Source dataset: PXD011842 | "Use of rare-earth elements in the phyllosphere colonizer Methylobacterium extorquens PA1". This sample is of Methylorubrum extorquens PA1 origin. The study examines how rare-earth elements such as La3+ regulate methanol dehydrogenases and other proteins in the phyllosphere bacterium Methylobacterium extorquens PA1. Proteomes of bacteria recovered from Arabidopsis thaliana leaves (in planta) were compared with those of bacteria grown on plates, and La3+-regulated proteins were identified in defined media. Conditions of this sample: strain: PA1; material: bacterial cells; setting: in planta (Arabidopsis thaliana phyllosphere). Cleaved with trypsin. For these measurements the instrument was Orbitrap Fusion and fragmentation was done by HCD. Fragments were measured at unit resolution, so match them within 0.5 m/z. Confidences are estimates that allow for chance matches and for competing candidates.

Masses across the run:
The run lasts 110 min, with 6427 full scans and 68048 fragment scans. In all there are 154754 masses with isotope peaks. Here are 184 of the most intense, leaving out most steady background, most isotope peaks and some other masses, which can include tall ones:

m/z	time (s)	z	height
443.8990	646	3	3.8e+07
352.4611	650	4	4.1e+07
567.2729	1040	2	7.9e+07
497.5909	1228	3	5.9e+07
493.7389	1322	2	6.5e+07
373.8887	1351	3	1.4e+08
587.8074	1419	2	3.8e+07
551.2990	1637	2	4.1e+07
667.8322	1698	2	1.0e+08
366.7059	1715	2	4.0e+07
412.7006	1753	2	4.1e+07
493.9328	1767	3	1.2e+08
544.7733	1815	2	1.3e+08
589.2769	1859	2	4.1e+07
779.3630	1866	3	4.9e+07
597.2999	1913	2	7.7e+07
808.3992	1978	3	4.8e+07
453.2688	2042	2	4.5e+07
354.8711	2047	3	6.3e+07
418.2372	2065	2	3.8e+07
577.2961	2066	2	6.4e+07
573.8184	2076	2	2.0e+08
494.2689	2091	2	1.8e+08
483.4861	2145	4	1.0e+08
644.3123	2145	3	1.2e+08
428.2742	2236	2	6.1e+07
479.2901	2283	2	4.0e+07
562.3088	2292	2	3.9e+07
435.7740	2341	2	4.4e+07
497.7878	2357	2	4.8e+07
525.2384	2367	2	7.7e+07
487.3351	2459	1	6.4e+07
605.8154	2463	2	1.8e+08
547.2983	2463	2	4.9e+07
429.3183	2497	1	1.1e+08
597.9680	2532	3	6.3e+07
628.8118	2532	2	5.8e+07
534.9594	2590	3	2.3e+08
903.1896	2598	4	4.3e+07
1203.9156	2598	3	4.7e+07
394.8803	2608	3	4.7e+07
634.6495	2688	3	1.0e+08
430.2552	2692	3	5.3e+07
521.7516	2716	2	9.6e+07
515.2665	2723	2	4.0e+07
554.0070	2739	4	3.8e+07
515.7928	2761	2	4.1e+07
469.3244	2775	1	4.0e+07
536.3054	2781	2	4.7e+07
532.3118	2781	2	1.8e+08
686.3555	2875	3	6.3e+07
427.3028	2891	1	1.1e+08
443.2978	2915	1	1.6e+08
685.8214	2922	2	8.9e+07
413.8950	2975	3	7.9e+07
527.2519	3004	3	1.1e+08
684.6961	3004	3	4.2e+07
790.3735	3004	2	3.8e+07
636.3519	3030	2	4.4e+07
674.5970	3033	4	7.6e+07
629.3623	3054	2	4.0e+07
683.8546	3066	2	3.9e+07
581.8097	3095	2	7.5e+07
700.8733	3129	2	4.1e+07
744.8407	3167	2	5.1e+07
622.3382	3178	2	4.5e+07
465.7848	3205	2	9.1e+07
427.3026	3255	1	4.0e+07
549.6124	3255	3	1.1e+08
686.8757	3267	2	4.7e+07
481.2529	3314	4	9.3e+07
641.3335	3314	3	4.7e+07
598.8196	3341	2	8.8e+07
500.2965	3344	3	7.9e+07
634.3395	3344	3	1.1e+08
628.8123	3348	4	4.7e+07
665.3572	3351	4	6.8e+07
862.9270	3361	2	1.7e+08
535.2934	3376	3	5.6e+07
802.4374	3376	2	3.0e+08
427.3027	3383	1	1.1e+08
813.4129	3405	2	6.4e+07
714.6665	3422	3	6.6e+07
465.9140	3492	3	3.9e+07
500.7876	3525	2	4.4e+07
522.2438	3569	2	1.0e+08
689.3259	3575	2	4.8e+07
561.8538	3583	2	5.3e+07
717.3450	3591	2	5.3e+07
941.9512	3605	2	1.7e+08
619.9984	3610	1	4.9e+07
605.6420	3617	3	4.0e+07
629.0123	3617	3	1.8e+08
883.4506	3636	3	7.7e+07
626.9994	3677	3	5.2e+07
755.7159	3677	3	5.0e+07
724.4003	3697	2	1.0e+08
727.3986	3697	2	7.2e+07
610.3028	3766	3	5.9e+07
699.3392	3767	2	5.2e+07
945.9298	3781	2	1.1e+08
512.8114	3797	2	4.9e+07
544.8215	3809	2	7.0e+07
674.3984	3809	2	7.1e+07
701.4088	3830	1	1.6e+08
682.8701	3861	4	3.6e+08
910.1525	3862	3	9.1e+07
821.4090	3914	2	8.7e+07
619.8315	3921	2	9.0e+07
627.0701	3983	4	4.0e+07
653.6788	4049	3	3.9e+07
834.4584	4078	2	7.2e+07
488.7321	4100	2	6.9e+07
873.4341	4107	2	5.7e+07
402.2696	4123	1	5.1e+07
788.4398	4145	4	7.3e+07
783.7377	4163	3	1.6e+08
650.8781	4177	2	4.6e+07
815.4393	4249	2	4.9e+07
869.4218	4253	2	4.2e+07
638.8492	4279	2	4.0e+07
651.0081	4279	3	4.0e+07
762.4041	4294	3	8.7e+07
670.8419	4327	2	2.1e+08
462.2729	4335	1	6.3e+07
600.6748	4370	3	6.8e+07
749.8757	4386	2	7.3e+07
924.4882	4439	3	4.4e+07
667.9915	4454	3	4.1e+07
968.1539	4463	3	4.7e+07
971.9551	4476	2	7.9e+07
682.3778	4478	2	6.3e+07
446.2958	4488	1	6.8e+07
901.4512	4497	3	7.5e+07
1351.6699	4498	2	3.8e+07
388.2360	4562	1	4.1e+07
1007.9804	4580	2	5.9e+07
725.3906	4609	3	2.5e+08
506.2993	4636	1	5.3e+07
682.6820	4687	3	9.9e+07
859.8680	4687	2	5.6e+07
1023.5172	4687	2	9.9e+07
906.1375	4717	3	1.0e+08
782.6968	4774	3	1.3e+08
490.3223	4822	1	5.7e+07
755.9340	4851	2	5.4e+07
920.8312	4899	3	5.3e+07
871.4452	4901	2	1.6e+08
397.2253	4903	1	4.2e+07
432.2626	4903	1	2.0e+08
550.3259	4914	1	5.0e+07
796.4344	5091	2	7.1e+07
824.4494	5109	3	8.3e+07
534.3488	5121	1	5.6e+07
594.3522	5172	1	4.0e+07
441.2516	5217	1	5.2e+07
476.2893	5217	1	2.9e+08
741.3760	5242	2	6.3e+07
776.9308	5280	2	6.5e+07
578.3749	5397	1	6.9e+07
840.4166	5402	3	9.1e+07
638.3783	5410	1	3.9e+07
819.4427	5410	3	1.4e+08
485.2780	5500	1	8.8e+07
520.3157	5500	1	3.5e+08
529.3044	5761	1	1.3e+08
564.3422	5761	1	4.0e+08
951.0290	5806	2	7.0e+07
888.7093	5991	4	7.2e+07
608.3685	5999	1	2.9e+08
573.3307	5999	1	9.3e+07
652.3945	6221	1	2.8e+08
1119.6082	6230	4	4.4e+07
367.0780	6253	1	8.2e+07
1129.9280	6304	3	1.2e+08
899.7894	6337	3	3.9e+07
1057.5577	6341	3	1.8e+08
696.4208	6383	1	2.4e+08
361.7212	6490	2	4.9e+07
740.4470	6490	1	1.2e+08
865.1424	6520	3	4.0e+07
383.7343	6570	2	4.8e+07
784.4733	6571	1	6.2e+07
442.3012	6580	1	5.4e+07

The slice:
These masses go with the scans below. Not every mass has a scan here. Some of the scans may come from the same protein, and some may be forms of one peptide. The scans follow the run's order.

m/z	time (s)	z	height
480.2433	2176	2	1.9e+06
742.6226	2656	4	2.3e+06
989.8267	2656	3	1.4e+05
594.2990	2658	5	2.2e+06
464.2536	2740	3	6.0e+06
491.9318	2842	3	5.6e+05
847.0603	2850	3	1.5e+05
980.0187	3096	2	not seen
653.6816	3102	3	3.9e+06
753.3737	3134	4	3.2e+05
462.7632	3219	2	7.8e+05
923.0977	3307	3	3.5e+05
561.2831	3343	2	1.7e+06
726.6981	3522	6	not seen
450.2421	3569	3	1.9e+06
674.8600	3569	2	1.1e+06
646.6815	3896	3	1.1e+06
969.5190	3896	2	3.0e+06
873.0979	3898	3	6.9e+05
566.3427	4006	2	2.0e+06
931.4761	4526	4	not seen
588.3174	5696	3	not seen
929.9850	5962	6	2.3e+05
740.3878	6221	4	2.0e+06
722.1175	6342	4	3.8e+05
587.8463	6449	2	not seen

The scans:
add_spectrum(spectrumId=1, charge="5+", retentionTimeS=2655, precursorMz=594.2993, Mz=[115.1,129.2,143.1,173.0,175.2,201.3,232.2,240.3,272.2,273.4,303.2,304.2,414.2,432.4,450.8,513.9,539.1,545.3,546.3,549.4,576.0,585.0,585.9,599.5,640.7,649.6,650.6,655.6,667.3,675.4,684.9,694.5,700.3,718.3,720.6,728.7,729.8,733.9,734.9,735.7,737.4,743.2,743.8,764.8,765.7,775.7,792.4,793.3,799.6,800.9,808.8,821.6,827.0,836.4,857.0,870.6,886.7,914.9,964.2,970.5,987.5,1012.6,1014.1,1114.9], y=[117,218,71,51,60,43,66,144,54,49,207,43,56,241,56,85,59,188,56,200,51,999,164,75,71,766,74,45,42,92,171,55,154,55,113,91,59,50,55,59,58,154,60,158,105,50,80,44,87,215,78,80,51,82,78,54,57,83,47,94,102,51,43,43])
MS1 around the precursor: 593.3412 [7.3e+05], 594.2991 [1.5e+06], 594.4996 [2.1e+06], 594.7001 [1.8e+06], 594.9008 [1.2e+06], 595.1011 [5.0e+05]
Assignments:
y1 +R	175.2
y2 +G	232.2
y3 +A	303.2
y4 +E	432.4
y5 +L	545.3
y8 +EPV	870.6
y9^2 +R	513.9
y10^2 +A	549.4
y11^2 +A	585.0
y12^2 +E	649.6
y14^2 +AA	720.6
y16^2 +SD	821.6
y21^3	728.7
b2 +AA	143.1
b3 +E	272.2
b10	970.5
b12^2 +KV	599.5
b15^2 +ESD	764.8
b16^2 +A	800.9
b17^2 +A	836.4
b21^3	700.3
b22^3 +E	743.2
y4-H2O	414.2
a2	115.1
y5 13C	546.3
Putative IDs:
1. AAEKPSEADAKVESDAAEAAREPVLEAGR: 0.99
Protein: Polyphosphate kinase (ppk, A0A1S1P539, Methylorubrum extorquens)

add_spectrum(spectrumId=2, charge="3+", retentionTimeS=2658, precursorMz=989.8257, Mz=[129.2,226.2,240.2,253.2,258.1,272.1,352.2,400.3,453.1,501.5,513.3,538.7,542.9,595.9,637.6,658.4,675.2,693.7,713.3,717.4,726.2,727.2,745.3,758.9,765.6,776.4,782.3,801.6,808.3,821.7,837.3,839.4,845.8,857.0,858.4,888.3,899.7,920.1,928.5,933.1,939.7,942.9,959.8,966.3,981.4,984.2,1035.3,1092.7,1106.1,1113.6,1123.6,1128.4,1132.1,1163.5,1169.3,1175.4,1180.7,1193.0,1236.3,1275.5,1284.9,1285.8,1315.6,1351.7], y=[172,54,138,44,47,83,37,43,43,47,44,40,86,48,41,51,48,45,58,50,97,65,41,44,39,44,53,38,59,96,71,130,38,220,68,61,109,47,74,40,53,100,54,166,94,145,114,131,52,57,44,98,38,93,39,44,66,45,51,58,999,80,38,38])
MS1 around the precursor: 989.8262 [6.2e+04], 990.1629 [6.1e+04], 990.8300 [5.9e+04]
Assignments:
y16^2	821.7
y20^2	1035.3
y21^2 +D	1092.7
y22^2 +A	1128.4
y24^2 +SE	1236.3
y25^2 +P	1284.9
y25^3	857.0
y26^3 +K	899.7
y27^3 +E	942.9
y28^3 +A	966.3
b3 +AAE	272.1
b4 +K	400.3
b7 +PSE	713.3
y13-NH3	1351.7
b5-H2O^2	240.2
parent-H2O^3	984.2
Putative IDs:
1. AAEKPSEADAKVESDAAEAAREPVLEAGR: 0.90
Protein: Polyphosphate kinase (ppk, A0A1S1P539, Methylorubrum extorquens)

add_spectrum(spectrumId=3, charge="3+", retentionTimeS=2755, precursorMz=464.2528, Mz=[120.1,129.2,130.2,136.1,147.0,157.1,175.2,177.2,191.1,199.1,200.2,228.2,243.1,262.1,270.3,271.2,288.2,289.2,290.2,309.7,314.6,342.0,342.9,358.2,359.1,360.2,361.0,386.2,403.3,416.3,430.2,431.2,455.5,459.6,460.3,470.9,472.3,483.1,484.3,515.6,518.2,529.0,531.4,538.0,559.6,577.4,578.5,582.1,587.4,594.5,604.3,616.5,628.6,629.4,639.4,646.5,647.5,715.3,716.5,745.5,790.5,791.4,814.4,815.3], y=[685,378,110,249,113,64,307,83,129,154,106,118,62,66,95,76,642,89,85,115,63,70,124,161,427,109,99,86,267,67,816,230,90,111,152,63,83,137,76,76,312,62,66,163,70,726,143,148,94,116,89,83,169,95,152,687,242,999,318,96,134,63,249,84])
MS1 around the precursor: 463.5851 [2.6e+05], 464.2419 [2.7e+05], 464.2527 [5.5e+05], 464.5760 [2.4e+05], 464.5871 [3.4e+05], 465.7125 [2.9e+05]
Assignments:
y1 +R	175.2
y2 +I	288.2
y3 +A	359.1
y4 +A	430.2
y5 +F	577.4
y12^2	639.4
b7	715.3
b7^2	358.2
b8 +V	814.4
y1-H2O	157.1
b9-H2O^2	472.3
F immonium	120.1
y3 13C	360.2
y4 13C	431.2
y5 13C	578.5
b7 13C	716.5
b8 13C	815.3
Putative IDs:
1. IRESGGDVFAAIR: 0.99
Protein: Polyphosphate kinase (ppk, A0A1S1P539, Methylorubrum extorquens)

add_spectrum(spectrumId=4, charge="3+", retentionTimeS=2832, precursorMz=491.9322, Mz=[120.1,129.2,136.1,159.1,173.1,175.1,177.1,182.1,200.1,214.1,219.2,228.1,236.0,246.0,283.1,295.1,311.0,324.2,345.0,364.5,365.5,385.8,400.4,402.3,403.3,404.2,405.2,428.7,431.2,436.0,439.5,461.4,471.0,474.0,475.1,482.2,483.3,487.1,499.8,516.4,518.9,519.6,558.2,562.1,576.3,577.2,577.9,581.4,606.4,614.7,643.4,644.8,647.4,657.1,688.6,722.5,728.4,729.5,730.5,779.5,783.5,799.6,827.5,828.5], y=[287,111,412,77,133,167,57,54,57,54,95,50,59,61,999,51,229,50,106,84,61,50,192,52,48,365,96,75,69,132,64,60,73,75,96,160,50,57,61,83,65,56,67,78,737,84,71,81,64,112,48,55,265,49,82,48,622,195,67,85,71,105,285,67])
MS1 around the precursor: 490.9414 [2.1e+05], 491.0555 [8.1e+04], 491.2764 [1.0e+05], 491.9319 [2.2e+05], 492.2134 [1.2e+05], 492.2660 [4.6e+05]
Assignments:
y1 +R	175.1
y4 +GTA	404.2
y6 +GD	576.3
y7 +A	647.4
y7^2	324.2
y9^2 +DV	431.2
b4	516.4
b6 +PD	728.4
b7 +V	827.5
a2	219.2
y12^2 or b12^2	614.7
F immonium	120.1
y4 13C	405.2
y6 13C	577.2
b6 13C	729.5
b7 13C	828.5
Putative IDs:
1. FVRLPDVAGDGTAR: 0.99
Protein: Polyphosphate kinase (ppk, A0A1S1P539, Methylorubrum extorquens)

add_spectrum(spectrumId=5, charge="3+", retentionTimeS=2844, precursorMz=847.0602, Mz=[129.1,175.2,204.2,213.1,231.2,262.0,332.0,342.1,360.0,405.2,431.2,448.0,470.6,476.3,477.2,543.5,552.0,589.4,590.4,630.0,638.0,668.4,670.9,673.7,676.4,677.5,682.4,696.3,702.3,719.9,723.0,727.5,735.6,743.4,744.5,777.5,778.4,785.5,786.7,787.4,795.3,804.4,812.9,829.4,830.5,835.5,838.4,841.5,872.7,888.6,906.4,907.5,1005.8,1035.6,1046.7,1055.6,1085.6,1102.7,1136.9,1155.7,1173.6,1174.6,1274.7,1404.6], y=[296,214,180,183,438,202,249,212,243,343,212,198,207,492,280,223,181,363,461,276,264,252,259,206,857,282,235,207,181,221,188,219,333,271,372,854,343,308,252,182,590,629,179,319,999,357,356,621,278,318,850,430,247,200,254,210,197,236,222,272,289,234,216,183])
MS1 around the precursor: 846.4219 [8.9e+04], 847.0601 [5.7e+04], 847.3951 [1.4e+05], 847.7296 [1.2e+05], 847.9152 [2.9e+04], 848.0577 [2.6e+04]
Assignments:
y1 +R	175.2
y3 +TE	405.2
y4 +A	476.3
y5 +L	589.4
y6 +S	676.4
y7 +T	777.5
y8 +E	906.4
y9 +E	1035.6
y18^2	1005.8
y18^3	670.9
y22^3	804.4
b4	431.2
b10^2	552.0
b11 +A	1173.6
b12 +T	1274.7
b12^2	638.0
b13^2 +E	702.3
y6 13C	677.5
y7 13C	778.4
y8 13C	907.5
b11 13C	1174.6
Putative IDs:
1. ESDVVARDTEATETEETSLATER: 0.99
Protein: Polyphosphate kinase (ppk, A0A1S1P539, Methylorubrum extorquens)

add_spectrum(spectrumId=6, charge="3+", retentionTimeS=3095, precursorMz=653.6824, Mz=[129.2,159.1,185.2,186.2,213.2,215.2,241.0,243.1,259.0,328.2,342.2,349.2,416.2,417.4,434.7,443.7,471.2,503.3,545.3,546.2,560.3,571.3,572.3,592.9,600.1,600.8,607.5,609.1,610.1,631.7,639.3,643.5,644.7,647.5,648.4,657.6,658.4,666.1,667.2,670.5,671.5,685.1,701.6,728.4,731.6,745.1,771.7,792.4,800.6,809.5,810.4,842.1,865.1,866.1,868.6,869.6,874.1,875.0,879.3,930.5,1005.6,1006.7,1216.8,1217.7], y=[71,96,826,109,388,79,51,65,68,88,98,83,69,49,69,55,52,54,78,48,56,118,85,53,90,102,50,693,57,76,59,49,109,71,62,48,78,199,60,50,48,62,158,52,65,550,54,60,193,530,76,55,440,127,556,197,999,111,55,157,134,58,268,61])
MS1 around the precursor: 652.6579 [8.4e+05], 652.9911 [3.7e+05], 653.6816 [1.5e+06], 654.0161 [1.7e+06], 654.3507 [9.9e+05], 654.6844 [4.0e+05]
Assignments:
y3 +QLR	416.2
y4 +E	545.3
y5 +L	658.4
y6 +L	771.7
y7 +P	868.6
y8 +H	1005.6
y8^2	503.3
y9^2 +N	560.3
y10 +P	1216.8
y10^2	609.1
y11^2 +N	666.1
y12^2 +A	701.6
y13^2 +S	745.1
y14^2 +E	809.5
y15^2 +E	874.1
y16^2 +L	930.5
b2 +VL	213.2
b3 +E	342.2
b4 +E	471.2
y10-H2O^2	600.1
y14-H2O^2	800.6
y15-H2O^2	865.1
a2	185.2
y7 13C	869.6
y8 13C	1006.7
y10 13C	1217.7
Putative IDs:
1. VLEESANPNHPLLEQLR: 0.99
Protein: Polyphosphate kinase (ppk, A0A1S1P539, Methylorubrum extorquens)

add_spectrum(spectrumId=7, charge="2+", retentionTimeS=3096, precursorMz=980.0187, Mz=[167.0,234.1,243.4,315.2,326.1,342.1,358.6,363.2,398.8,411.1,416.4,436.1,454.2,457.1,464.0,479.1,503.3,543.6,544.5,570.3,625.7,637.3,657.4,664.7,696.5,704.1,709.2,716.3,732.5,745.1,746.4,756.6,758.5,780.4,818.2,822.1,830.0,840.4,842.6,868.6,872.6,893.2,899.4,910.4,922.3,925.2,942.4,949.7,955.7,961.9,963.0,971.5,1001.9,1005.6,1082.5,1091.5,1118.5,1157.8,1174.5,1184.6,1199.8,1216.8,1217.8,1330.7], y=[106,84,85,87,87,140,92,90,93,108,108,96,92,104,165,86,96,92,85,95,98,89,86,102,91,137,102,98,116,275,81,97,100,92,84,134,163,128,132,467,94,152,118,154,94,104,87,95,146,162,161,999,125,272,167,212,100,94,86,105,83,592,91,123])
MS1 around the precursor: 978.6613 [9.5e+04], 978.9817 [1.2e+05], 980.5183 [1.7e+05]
The same neutral mass as scan 6, in a different charge state and at about the same time. The peaks in common include scan 6's b3, y3, y7, y8, y8^2, y10 and y13^2.
Assignments:
y3 +QLR	416.4
y7	868.6
y8 +H	1005.6
y8^2	503.3
y10 +PN	1216.8
y11 +N	1330.7
y13^2 +SA	745.1
b3 +VLE	342.1
b8	840.4
b10 +NH	1091.5
y10 13C	1217.8
Putative IDs:
1. VLEESANPNHPLLEQLR: 0.99
Protein: Polyphosphate kinase (ppk, A0A1S1P539, Methylorubrum extorquens)

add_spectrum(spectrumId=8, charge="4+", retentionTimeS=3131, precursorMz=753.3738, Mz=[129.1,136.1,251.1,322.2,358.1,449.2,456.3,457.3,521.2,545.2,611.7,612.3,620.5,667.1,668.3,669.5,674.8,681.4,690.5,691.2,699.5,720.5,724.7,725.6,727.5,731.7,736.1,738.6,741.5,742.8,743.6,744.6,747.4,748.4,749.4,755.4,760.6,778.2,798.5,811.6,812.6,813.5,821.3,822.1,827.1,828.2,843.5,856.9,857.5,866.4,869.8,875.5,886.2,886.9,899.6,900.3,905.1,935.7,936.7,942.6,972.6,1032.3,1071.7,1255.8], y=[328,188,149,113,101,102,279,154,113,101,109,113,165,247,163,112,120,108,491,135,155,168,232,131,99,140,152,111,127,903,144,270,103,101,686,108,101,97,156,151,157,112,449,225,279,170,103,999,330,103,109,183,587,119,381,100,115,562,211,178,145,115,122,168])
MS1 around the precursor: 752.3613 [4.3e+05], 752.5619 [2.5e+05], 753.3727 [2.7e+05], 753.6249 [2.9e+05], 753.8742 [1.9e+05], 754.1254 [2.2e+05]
Assignments: no assignments
Putative IDs: no peptide assigned

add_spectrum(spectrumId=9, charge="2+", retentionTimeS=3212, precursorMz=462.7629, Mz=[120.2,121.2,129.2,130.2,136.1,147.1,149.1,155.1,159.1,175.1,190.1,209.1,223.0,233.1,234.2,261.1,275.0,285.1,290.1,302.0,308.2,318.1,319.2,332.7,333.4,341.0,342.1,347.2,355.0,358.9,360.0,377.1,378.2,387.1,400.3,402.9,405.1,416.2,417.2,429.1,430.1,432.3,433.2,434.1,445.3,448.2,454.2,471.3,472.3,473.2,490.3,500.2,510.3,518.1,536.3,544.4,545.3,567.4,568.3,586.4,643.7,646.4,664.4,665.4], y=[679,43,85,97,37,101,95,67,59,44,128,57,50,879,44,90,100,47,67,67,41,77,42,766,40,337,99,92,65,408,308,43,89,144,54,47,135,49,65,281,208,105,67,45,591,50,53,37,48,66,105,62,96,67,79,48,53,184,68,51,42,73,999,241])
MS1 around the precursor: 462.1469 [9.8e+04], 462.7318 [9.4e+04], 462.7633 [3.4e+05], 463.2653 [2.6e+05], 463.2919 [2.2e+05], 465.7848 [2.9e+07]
Assignments:
y1 +K	147.1
y3 +SL	347.2
y4 +Y	510.3
y5 +G	567.4
y6 +P	664.4
y6^2	332.7
b2 +LF	261.1
b6	665.4
y1-H2O	129.2
y1-NH3	130.2
y6-H2O	646.4
a2	233.1
F immonium	120.2
Y immonium	136.1
y5 13C	568.3
Putative IDs:
1. LFPGYSLK: 0.90
Protein: Polyphosphate kinase (ppk, A0A1S1P539, Methylorubrum extorquens)

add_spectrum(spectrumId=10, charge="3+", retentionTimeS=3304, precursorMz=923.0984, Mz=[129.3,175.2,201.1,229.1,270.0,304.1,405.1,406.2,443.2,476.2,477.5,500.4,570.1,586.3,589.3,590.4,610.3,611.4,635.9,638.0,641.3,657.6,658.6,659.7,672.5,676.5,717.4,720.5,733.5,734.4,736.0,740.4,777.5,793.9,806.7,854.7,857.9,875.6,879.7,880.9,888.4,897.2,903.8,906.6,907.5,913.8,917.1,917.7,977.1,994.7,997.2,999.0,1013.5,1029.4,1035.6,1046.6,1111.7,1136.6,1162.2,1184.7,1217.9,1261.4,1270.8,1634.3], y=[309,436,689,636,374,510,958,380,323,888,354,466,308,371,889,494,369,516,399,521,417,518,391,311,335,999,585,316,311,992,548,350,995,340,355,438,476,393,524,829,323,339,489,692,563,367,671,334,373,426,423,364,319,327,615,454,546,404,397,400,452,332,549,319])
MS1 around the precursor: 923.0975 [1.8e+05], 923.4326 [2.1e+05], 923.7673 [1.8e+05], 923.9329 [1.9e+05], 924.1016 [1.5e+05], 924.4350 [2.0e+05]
Against scan 5, the neutral mass is about 228.11 Da heavier. Shared peaks include scan 5's y1, y3, y4, y5, y6, y7, y8 and y9.
Assignments:
y1 +R	175.2
y2 +E	304.1
y3 +T	405.1
y4 +A	476.2
y5 +L	589.3
y6 +S	676.5
y7 +T	777.5
y8 +E	906.6
y9 +E	1035.6
y10 +T	1136.6
y21^2	1162.2
b2 +EV	229.1
b19^2	1046.6
a2	201.1
parent-H2O^3	917.1
Putative IDs:
1. EVESDVVARDTEATETEETSLATER: 0.99
Protein: Polyphosphate kinase (ppk, A0A1S1P539, Methylorubrum extorquens)

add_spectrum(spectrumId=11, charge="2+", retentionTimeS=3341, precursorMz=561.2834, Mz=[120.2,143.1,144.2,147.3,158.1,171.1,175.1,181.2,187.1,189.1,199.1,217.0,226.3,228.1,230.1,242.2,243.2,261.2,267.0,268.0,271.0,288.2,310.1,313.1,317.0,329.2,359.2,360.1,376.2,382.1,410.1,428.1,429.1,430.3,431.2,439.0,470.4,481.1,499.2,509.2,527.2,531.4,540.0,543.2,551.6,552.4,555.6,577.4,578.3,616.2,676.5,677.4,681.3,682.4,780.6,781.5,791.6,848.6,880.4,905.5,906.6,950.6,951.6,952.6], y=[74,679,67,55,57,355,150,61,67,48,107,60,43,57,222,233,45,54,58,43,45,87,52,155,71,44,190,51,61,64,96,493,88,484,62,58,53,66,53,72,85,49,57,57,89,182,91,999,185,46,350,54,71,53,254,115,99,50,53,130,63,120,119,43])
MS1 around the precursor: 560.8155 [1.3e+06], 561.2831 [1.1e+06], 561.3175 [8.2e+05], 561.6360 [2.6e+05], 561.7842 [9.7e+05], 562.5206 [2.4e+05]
Compared with scan 3, the neutral mass is about 269.18 Da lighter. Shared peaks include scan 3's y1, y2, y3, y4 and y5.
Assignments:
y1 +R	175.1
y2 +I	288.2
y3 +A	359.2
y4 +A	430.3
y5 +F	577.4
y6 +V	676.5
y7 +D	791.6
y8 +G	848.6
y9 +G	905.5
b2 +ES	217.0
y1-NH3	158.1
b2-H2O	199.1
b4-H2O	313.1
b5-H2O	428.1
b6-H2O	527.2
a2	189.1
parent-H2O^2	552.4
F immonium	120.2
y3 13C	360.1
b5-H2O 13C	429.1
y4 13C	431.2
y5 13C	578.3
y6 13C	677.4
y9 13C	906.6
Putative IDs:
1. ESGGDVFAAIR: 0.99
Protein: Polyphosphate kinase (ppk, A0A1S1P539, Methylorubrum extorquens)

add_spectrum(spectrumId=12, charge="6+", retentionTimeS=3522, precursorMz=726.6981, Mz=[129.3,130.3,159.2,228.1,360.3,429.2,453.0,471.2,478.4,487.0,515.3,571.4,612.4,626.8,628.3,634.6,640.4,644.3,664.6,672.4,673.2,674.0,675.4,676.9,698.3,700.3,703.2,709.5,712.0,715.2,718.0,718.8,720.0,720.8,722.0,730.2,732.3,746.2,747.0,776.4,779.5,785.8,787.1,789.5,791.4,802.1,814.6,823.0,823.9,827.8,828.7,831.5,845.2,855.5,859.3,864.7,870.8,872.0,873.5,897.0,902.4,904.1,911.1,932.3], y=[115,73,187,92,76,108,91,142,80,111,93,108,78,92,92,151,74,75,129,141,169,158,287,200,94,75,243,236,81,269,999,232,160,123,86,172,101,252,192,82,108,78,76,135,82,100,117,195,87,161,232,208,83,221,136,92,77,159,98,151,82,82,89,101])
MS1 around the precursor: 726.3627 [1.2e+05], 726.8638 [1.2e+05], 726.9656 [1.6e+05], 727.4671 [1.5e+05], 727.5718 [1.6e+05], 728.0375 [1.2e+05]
Assignments: no assignments
Putative IDs: no peptide assigned

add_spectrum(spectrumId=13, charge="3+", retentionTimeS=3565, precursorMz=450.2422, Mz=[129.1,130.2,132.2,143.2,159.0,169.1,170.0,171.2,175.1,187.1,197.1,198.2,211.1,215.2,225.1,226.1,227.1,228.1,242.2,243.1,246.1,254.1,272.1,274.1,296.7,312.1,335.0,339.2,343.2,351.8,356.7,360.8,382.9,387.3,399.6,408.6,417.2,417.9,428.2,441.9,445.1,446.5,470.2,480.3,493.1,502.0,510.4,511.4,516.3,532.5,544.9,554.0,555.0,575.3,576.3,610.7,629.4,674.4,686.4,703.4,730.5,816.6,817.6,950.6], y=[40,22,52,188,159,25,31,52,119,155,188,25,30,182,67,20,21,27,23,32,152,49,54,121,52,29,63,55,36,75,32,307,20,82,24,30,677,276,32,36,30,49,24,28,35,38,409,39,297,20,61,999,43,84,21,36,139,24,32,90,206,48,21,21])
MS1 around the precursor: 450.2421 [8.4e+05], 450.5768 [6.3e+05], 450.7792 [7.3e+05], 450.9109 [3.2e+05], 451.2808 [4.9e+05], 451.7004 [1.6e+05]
Assignments:
y1 +R	175.1
y5^2	360.8
y6^2 +L	417.2
y7^2 +W	510.4
y8^2 +S	554.0
b2 +EL	243.1
b4 +SW	516.3
b5 +L	629.4
y4-NH3	575.3
y5-NH3	703.4
a2	215.2
W immonium	159.0
y4-NH3 13C	576.3
Putative IDs:
1. ELSWLQFNRR: 0.99
Protein: Polyphosphate kinase (ppk, A0A1S1P539, Methylorubrum extorquens)

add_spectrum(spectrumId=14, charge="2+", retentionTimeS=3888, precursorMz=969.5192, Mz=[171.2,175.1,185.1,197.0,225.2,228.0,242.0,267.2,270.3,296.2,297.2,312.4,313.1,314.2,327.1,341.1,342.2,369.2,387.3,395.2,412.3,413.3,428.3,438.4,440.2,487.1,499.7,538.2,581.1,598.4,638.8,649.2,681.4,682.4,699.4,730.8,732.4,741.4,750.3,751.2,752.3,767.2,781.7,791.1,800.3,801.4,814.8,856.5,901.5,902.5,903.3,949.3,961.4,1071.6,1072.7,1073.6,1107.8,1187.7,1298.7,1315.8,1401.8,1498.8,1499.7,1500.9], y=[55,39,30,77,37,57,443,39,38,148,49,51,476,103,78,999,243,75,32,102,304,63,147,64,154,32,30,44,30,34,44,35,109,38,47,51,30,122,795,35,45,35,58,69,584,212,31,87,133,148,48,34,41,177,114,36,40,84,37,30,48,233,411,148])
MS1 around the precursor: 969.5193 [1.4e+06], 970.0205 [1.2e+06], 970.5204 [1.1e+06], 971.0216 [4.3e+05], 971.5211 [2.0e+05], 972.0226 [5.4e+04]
Assignments:
y1 +R	175.1
y4 +QLA	487.1
y7 +PSE	800.3
y8 +T	901.5
y10 +GL	1071.6
y13 +SQD	1401.8
y14 +P	1498.8
y14^2	750.3
b3 +AGL	242.0
b4 +V	341.1
b5 +V	440.2
b8 +PSQ	752.3
y2-H2O	228.0
a4	313.1
a5	412.3
y7 13C	801.4
y10 13C	1072.7
Putative IDs:
1. AGLVVPSQDGLTPSEQLAR: 0.99
Protein: Polyphosphate kinase (ppk, A0A1S1P539, Methylorubrum extorquens)

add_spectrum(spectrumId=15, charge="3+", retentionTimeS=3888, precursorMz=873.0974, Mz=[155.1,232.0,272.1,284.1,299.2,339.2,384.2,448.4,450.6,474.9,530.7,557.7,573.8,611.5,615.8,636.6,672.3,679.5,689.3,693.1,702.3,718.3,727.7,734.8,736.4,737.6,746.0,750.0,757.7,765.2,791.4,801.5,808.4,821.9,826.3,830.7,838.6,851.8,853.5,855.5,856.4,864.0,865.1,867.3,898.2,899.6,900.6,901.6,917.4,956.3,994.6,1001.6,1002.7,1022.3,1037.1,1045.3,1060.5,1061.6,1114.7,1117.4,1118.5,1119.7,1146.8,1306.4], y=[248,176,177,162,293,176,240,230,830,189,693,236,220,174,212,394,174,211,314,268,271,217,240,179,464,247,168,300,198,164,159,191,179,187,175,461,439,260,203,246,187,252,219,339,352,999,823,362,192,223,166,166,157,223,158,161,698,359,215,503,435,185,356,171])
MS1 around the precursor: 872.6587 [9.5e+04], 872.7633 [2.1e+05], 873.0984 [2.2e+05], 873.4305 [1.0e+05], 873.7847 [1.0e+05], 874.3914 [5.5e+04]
Assignments: no assignments
Putative IDs: none found

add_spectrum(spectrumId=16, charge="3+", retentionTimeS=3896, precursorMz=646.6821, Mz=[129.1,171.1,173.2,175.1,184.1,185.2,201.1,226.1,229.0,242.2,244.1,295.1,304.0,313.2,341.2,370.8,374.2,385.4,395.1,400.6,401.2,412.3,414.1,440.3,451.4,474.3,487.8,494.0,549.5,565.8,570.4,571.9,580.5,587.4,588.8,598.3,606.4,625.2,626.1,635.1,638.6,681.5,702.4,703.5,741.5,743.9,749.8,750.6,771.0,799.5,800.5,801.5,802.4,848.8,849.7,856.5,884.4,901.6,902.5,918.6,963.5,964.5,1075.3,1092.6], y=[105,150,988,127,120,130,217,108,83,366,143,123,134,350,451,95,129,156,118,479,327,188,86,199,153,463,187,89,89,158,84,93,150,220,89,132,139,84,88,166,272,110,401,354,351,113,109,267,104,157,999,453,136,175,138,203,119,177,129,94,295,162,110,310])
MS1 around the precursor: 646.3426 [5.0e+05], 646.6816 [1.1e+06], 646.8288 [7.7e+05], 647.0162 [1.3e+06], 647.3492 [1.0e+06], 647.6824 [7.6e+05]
The same neutral mass as scan 14, in a different charge state and at about the same time. Shared peaks include that scan's b3, b4, b5, y1, y7, y8 and y14^2.
Assignments:
y1 +R	175.1
y6	703.5
y7 +P	800.5
y8 +T	901.6
y8^2	451.4
y14^2	749.8
y15^2 +V	799.5
b2 +AG	129.1
b3 +L	242.2
b4 +V	341.2
b5 +V	440.3
b7-H2O	606.4
y7 13C	801.5
y8 13C	902.5
Putative IDs:
1. AGLVVPSQDGLTPSEQLAR: 0.99
Protein: Polyphosphate kinase (ppk, A0A1S1P539, Methylorubrum extorquens)

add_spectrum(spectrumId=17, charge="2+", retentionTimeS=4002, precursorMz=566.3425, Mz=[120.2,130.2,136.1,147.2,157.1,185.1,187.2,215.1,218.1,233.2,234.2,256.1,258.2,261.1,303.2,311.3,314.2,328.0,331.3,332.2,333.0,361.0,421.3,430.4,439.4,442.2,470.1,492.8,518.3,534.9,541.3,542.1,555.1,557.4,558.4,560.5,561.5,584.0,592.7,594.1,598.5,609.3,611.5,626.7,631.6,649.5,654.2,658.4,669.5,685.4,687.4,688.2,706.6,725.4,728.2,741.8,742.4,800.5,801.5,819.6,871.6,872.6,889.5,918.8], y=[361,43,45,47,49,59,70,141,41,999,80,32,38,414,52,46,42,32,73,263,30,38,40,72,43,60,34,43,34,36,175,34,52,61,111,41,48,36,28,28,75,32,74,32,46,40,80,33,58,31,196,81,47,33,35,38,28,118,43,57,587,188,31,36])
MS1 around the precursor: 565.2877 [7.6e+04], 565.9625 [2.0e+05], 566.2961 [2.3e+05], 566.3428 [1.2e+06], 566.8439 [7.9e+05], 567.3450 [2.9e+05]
Assignments:
y1 +K	147.2
y2 +A	218.1
y3 +I	331.3
y4 +V	430.4
y5 +Q	558.4
y6 +E	687.4
y7 +I	800.5
y8 +A	871.6
b2 +FI	261.1
b3 +A	332.2
y5-NH3	541.3
y6-H2O	669.5
b6-NH3	685.4
a2	233.2
y6 13C	688.2
y8 13C	872.6
Putative IDs:
1. FIAIEQVIAK: 0.99
Protein: Polyphosphate kinase (ppk, A0A1S1P539, Methylorubrum extorquens)

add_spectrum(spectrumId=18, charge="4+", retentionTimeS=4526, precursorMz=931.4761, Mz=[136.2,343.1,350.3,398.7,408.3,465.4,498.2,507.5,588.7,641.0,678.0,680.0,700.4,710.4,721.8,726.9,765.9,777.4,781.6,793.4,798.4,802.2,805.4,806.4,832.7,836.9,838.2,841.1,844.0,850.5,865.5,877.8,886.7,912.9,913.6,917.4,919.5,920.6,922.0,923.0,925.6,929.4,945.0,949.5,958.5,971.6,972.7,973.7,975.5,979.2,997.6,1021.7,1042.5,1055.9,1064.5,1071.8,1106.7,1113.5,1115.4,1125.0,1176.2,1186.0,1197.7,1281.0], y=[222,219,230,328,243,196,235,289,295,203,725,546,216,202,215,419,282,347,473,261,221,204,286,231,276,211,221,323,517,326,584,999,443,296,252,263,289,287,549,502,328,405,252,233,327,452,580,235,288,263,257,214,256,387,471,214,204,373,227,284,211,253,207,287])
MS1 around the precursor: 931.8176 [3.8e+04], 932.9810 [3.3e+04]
Assignments:
y3 +PAR	343.1
y7	805.4
y16^2	798.4
y24^2	1186.0
b9^2	498.2
b16^2	836.9
b17^2 +V	886.7
b18^2 +A	922.0
b19^2 +V	971.6
b21^2 +VS	1064.5
b22^2 +P	1113.5
b24-H2O^2	1176.2
a7 or b21^3	710.4
Putative IDs:
1. EVTHLTGRTDDGAFATVAVVSPGSPVANPAFDVTPAR: 0.90
Protein: Methylthioribose-1-phosphate isomerase (mtnA, B7KZ66, Methylorubrum extorquens)

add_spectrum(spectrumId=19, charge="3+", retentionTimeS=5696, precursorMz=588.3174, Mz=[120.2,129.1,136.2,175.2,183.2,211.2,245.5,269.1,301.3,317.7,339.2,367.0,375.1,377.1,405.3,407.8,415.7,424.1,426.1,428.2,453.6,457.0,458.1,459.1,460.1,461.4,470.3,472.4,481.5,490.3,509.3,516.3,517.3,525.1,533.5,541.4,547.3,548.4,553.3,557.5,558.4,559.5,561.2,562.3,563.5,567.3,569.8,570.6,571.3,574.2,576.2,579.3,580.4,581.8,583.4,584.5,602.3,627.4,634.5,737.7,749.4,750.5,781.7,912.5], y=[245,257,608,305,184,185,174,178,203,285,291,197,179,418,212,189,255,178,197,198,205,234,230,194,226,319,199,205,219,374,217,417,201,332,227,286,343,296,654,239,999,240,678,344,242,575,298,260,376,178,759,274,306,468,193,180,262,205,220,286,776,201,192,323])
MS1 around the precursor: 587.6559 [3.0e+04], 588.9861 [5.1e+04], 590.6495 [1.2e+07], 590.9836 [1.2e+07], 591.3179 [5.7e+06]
Assignments:
y1 +R	175.2
y3 +AM	377.1
y4 +L	490.3
y5 +A	561.2
y7 +GM	749.4
y8 +Y	912.5
y8^2	457.0
b2 +GA	129.1
b4 +PL	339.2
b6 +IG	509.3
y4-H2O	472.4
Y immonium	136.2
y7 13C	750.5
Putative IDs:
1. GAPLIGVTAAYGMALAMR: 0.99
Protein: Methylthioribose-1-phosphate isomerase (mtnA, B7KZ66, Methylorubrum extorquens)

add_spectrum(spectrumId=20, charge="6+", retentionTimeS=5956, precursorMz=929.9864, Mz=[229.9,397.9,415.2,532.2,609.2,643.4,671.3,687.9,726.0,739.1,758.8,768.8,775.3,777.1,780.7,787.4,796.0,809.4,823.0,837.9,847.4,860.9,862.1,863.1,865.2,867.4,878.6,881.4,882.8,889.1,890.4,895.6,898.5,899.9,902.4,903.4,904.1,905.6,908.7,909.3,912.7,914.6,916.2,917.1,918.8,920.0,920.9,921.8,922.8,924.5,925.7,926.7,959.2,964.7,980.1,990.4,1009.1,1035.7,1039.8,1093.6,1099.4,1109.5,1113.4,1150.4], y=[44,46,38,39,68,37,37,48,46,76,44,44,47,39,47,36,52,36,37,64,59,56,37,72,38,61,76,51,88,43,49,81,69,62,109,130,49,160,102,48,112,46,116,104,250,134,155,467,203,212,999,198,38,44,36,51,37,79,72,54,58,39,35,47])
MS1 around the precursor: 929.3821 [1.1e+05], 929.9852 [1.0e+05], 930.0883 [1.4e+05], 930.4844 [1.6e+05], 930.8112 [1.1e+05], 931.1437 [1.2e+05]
Assignments: no assignments
Putative IDs: no reliable match

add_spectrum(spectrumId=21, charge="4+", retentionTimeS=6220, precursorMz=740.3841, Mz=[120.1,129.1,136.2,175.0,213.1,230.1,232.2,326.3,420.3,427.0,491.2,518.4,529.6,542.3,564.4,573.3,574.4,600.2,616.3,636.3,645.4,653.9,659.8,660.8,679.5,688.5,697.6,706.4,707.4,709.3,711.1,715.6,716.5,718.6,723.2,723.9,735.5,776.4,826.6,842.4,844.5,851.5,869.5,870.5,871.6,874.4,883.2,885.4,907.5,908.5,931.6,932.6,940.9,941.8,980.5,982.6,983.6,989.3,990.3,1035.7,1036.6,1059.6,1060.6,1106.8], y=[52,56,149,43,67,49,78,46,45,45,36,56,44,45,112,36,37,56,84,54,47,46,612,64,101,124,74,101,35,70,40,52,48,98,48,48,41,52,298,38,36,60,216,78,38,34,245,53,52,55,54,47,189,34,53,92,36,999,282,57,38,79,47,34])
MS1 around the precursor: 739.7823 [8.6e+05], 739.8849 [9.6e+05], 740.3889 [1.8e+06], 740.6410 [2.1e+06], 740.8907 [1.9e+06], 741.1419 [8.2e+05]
Assignments: no assignments
Putative IDs: not identified

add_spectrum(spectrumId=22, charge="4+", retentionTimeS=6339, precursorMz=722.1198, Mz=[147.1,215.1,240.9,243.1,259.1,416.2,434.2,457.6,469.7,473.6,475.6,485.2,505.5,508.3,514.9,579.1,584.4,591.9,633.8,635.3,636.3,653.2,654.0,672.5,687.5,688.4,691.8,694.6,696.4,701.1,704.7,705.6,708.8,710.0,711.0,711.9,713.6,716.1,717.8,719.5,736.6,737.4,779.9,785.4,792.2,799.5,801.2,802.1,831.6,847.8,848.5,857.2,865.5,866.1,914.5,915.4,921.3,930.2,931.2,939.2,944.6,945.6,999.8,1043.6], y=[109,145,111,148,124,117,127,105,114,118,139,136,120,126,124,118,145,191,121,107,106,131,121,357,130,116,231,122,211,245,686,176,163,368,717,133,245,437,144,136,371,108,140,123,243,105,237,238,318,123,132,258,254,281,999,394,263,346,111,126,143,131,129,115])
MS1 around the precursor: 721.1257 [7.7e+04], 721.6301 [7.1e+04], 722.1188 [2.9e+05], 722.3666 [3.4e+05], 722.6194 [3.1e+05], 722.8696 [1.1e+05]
Assignments:
y1 +K	147.1
y6	694.6
y7 +H	831.6
y8 +L	944.6
y9 +V	1043.6
y12^2 +EDL	701.1
y13^2 +A	736.6
y14^2 +E	801.2
y16^2 +EE	930.2
b6	672.5
b7 +L	785.4
b8 +E	914.5
b10^2 or y10^2	579.1
b15^2 or y15^2	865.5
b8 13C	915.4
Putative IDs:
1. VVRDSDLEIEEEAEDLVLHFESAIK: 0.99
Protein: Polyphosphate kinase (ppk, A0A1S1P539, Methylorubrum extorquens)

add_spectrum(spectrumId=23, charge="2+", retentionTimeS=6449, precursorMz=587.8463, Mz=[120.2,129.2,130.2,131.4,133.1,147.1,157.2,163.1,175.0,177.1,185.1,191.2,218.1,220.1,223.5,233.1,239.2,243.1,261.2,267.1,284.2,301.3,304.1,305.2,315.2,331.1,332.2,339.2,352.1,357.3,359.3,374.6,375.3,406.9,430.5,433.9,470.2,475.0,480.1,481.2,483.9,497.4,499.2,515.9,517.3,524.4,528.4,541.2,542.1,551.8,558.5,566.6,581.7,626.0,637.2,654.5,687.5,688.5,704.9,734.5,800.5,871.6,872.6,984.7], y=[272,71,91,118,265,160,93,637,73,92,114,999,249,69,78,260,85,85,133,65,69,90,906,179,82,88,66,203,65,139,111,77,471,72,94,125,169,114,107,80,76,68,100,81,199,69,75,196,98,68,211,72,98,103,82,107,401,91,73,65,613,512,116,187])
Relative to scan 17, this peptide measures about 43.01 Da heavier. Shared peaks include scan 17's y1, y4, y5, y6, y7 and y8. Moved by the same mass: that scan's b2 to 304.1, b3 to 375.3.
Assignments:
y1 +K	147.1
y4 +VIA	430.5
y5 +Q	558.5
y6 +E	687.5
y7 +I	800.5
y8 +A	871.6
y9 +I	984.7
b1 +[Carbamyl]-F	191.2
b2 +I	304.1
b3 +A	375.3
y1-H2O	129.2
y1-NH3	130.2
y9-H2O^2	483.9
b3-H2O	357.3
a1	163.1
F immonium	120.2
y6 13C	688.5
y8 13C	872.6
Putative IDs:
1. [Carbamyl]-FIAIEQVIAK: 0.85
Protein: Polyphosphate kinase (ppk, A0A1S1P539, Methylorubrum extorquens)

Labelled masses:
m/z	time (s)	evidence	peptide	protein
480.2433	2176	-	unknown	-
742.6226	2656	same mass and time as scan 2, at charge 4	AAEKPSEADAKVESDAAEAAREPVLEAGR	ppk
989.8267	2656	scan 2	AAEKPSEADAKVESDAAEAAREPVLEAGR	ppk
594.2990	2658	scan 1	AAEKPSEADAKVESDAAEAAREPVLEAGR	ppk
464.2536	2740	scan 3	IRESGGDVFAAIR	ppk
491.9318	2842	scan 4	FVRLPDVAGDGTAR	ppk
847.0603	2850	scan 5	ESDVVARDTEATETEETSLATER	ppk
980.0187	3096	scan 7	VLEESANPNHPLLEQLR	ppk
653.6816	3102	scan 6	VLEESANPNHPLLEQLR	ppk
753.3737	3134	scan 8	unknown	-
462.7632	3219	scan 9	LFPGYSLK	ppk
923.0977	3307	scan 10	EVESDVVARDTEATETEETSLATER	ppk
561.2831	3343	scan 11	ESGGDVFAAIR	ppk
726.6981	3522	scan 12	unknown	-
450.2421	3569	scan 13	ELSWLQFNRR	ppk
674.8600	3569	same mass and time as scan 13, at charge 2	ELSWLQFNRR	ppk
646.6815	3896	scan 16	AGLVVPSQDGLTPSEQLAR	ppk
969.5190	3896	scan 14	AGLVVPSQDGLTPSEQLAR	ppk
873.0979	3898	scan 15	unknown	-
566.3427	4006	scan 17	FIAIEQVIAK	ppk
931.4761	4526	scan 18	EVTHLTGRTDDGAFATVAVVSPGSPVANPAFDVTPAR	mtnA
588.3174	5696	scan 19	GAPLIGVTAAYGMALAMR	mtnA
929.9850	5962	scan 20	unknown	-
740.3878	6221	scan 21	unknown	-
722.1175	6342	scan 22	VVRDSDLEIEEEAEDLVLHFESAIK	ppk
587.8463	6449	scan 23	[Carbamyl]-FIAIEQVIAK	ppk

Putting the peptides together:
- Scans 1, 2, 3, 4, 5, 6, 7, 9, 10, 11, 13, 14, 16, 17, 22 and 23: 12 peptides of Polyphosphate kinase (ppk, A0A1S1P539, Methylorubrum extorquens). These scans cover residues 3-27, 50-78, 91-117, 143-161, 264-287, 292-299, 306-330 and 401-413 of its 788 residues.
- Scans 18 and 19: 2 peptides of Methylthioribose-1-phosphate isomerase (mtnA, B7KZ66, Methylorubrum extorquens). These scans cover residues 54-71 and 299-335 of its 365 residues.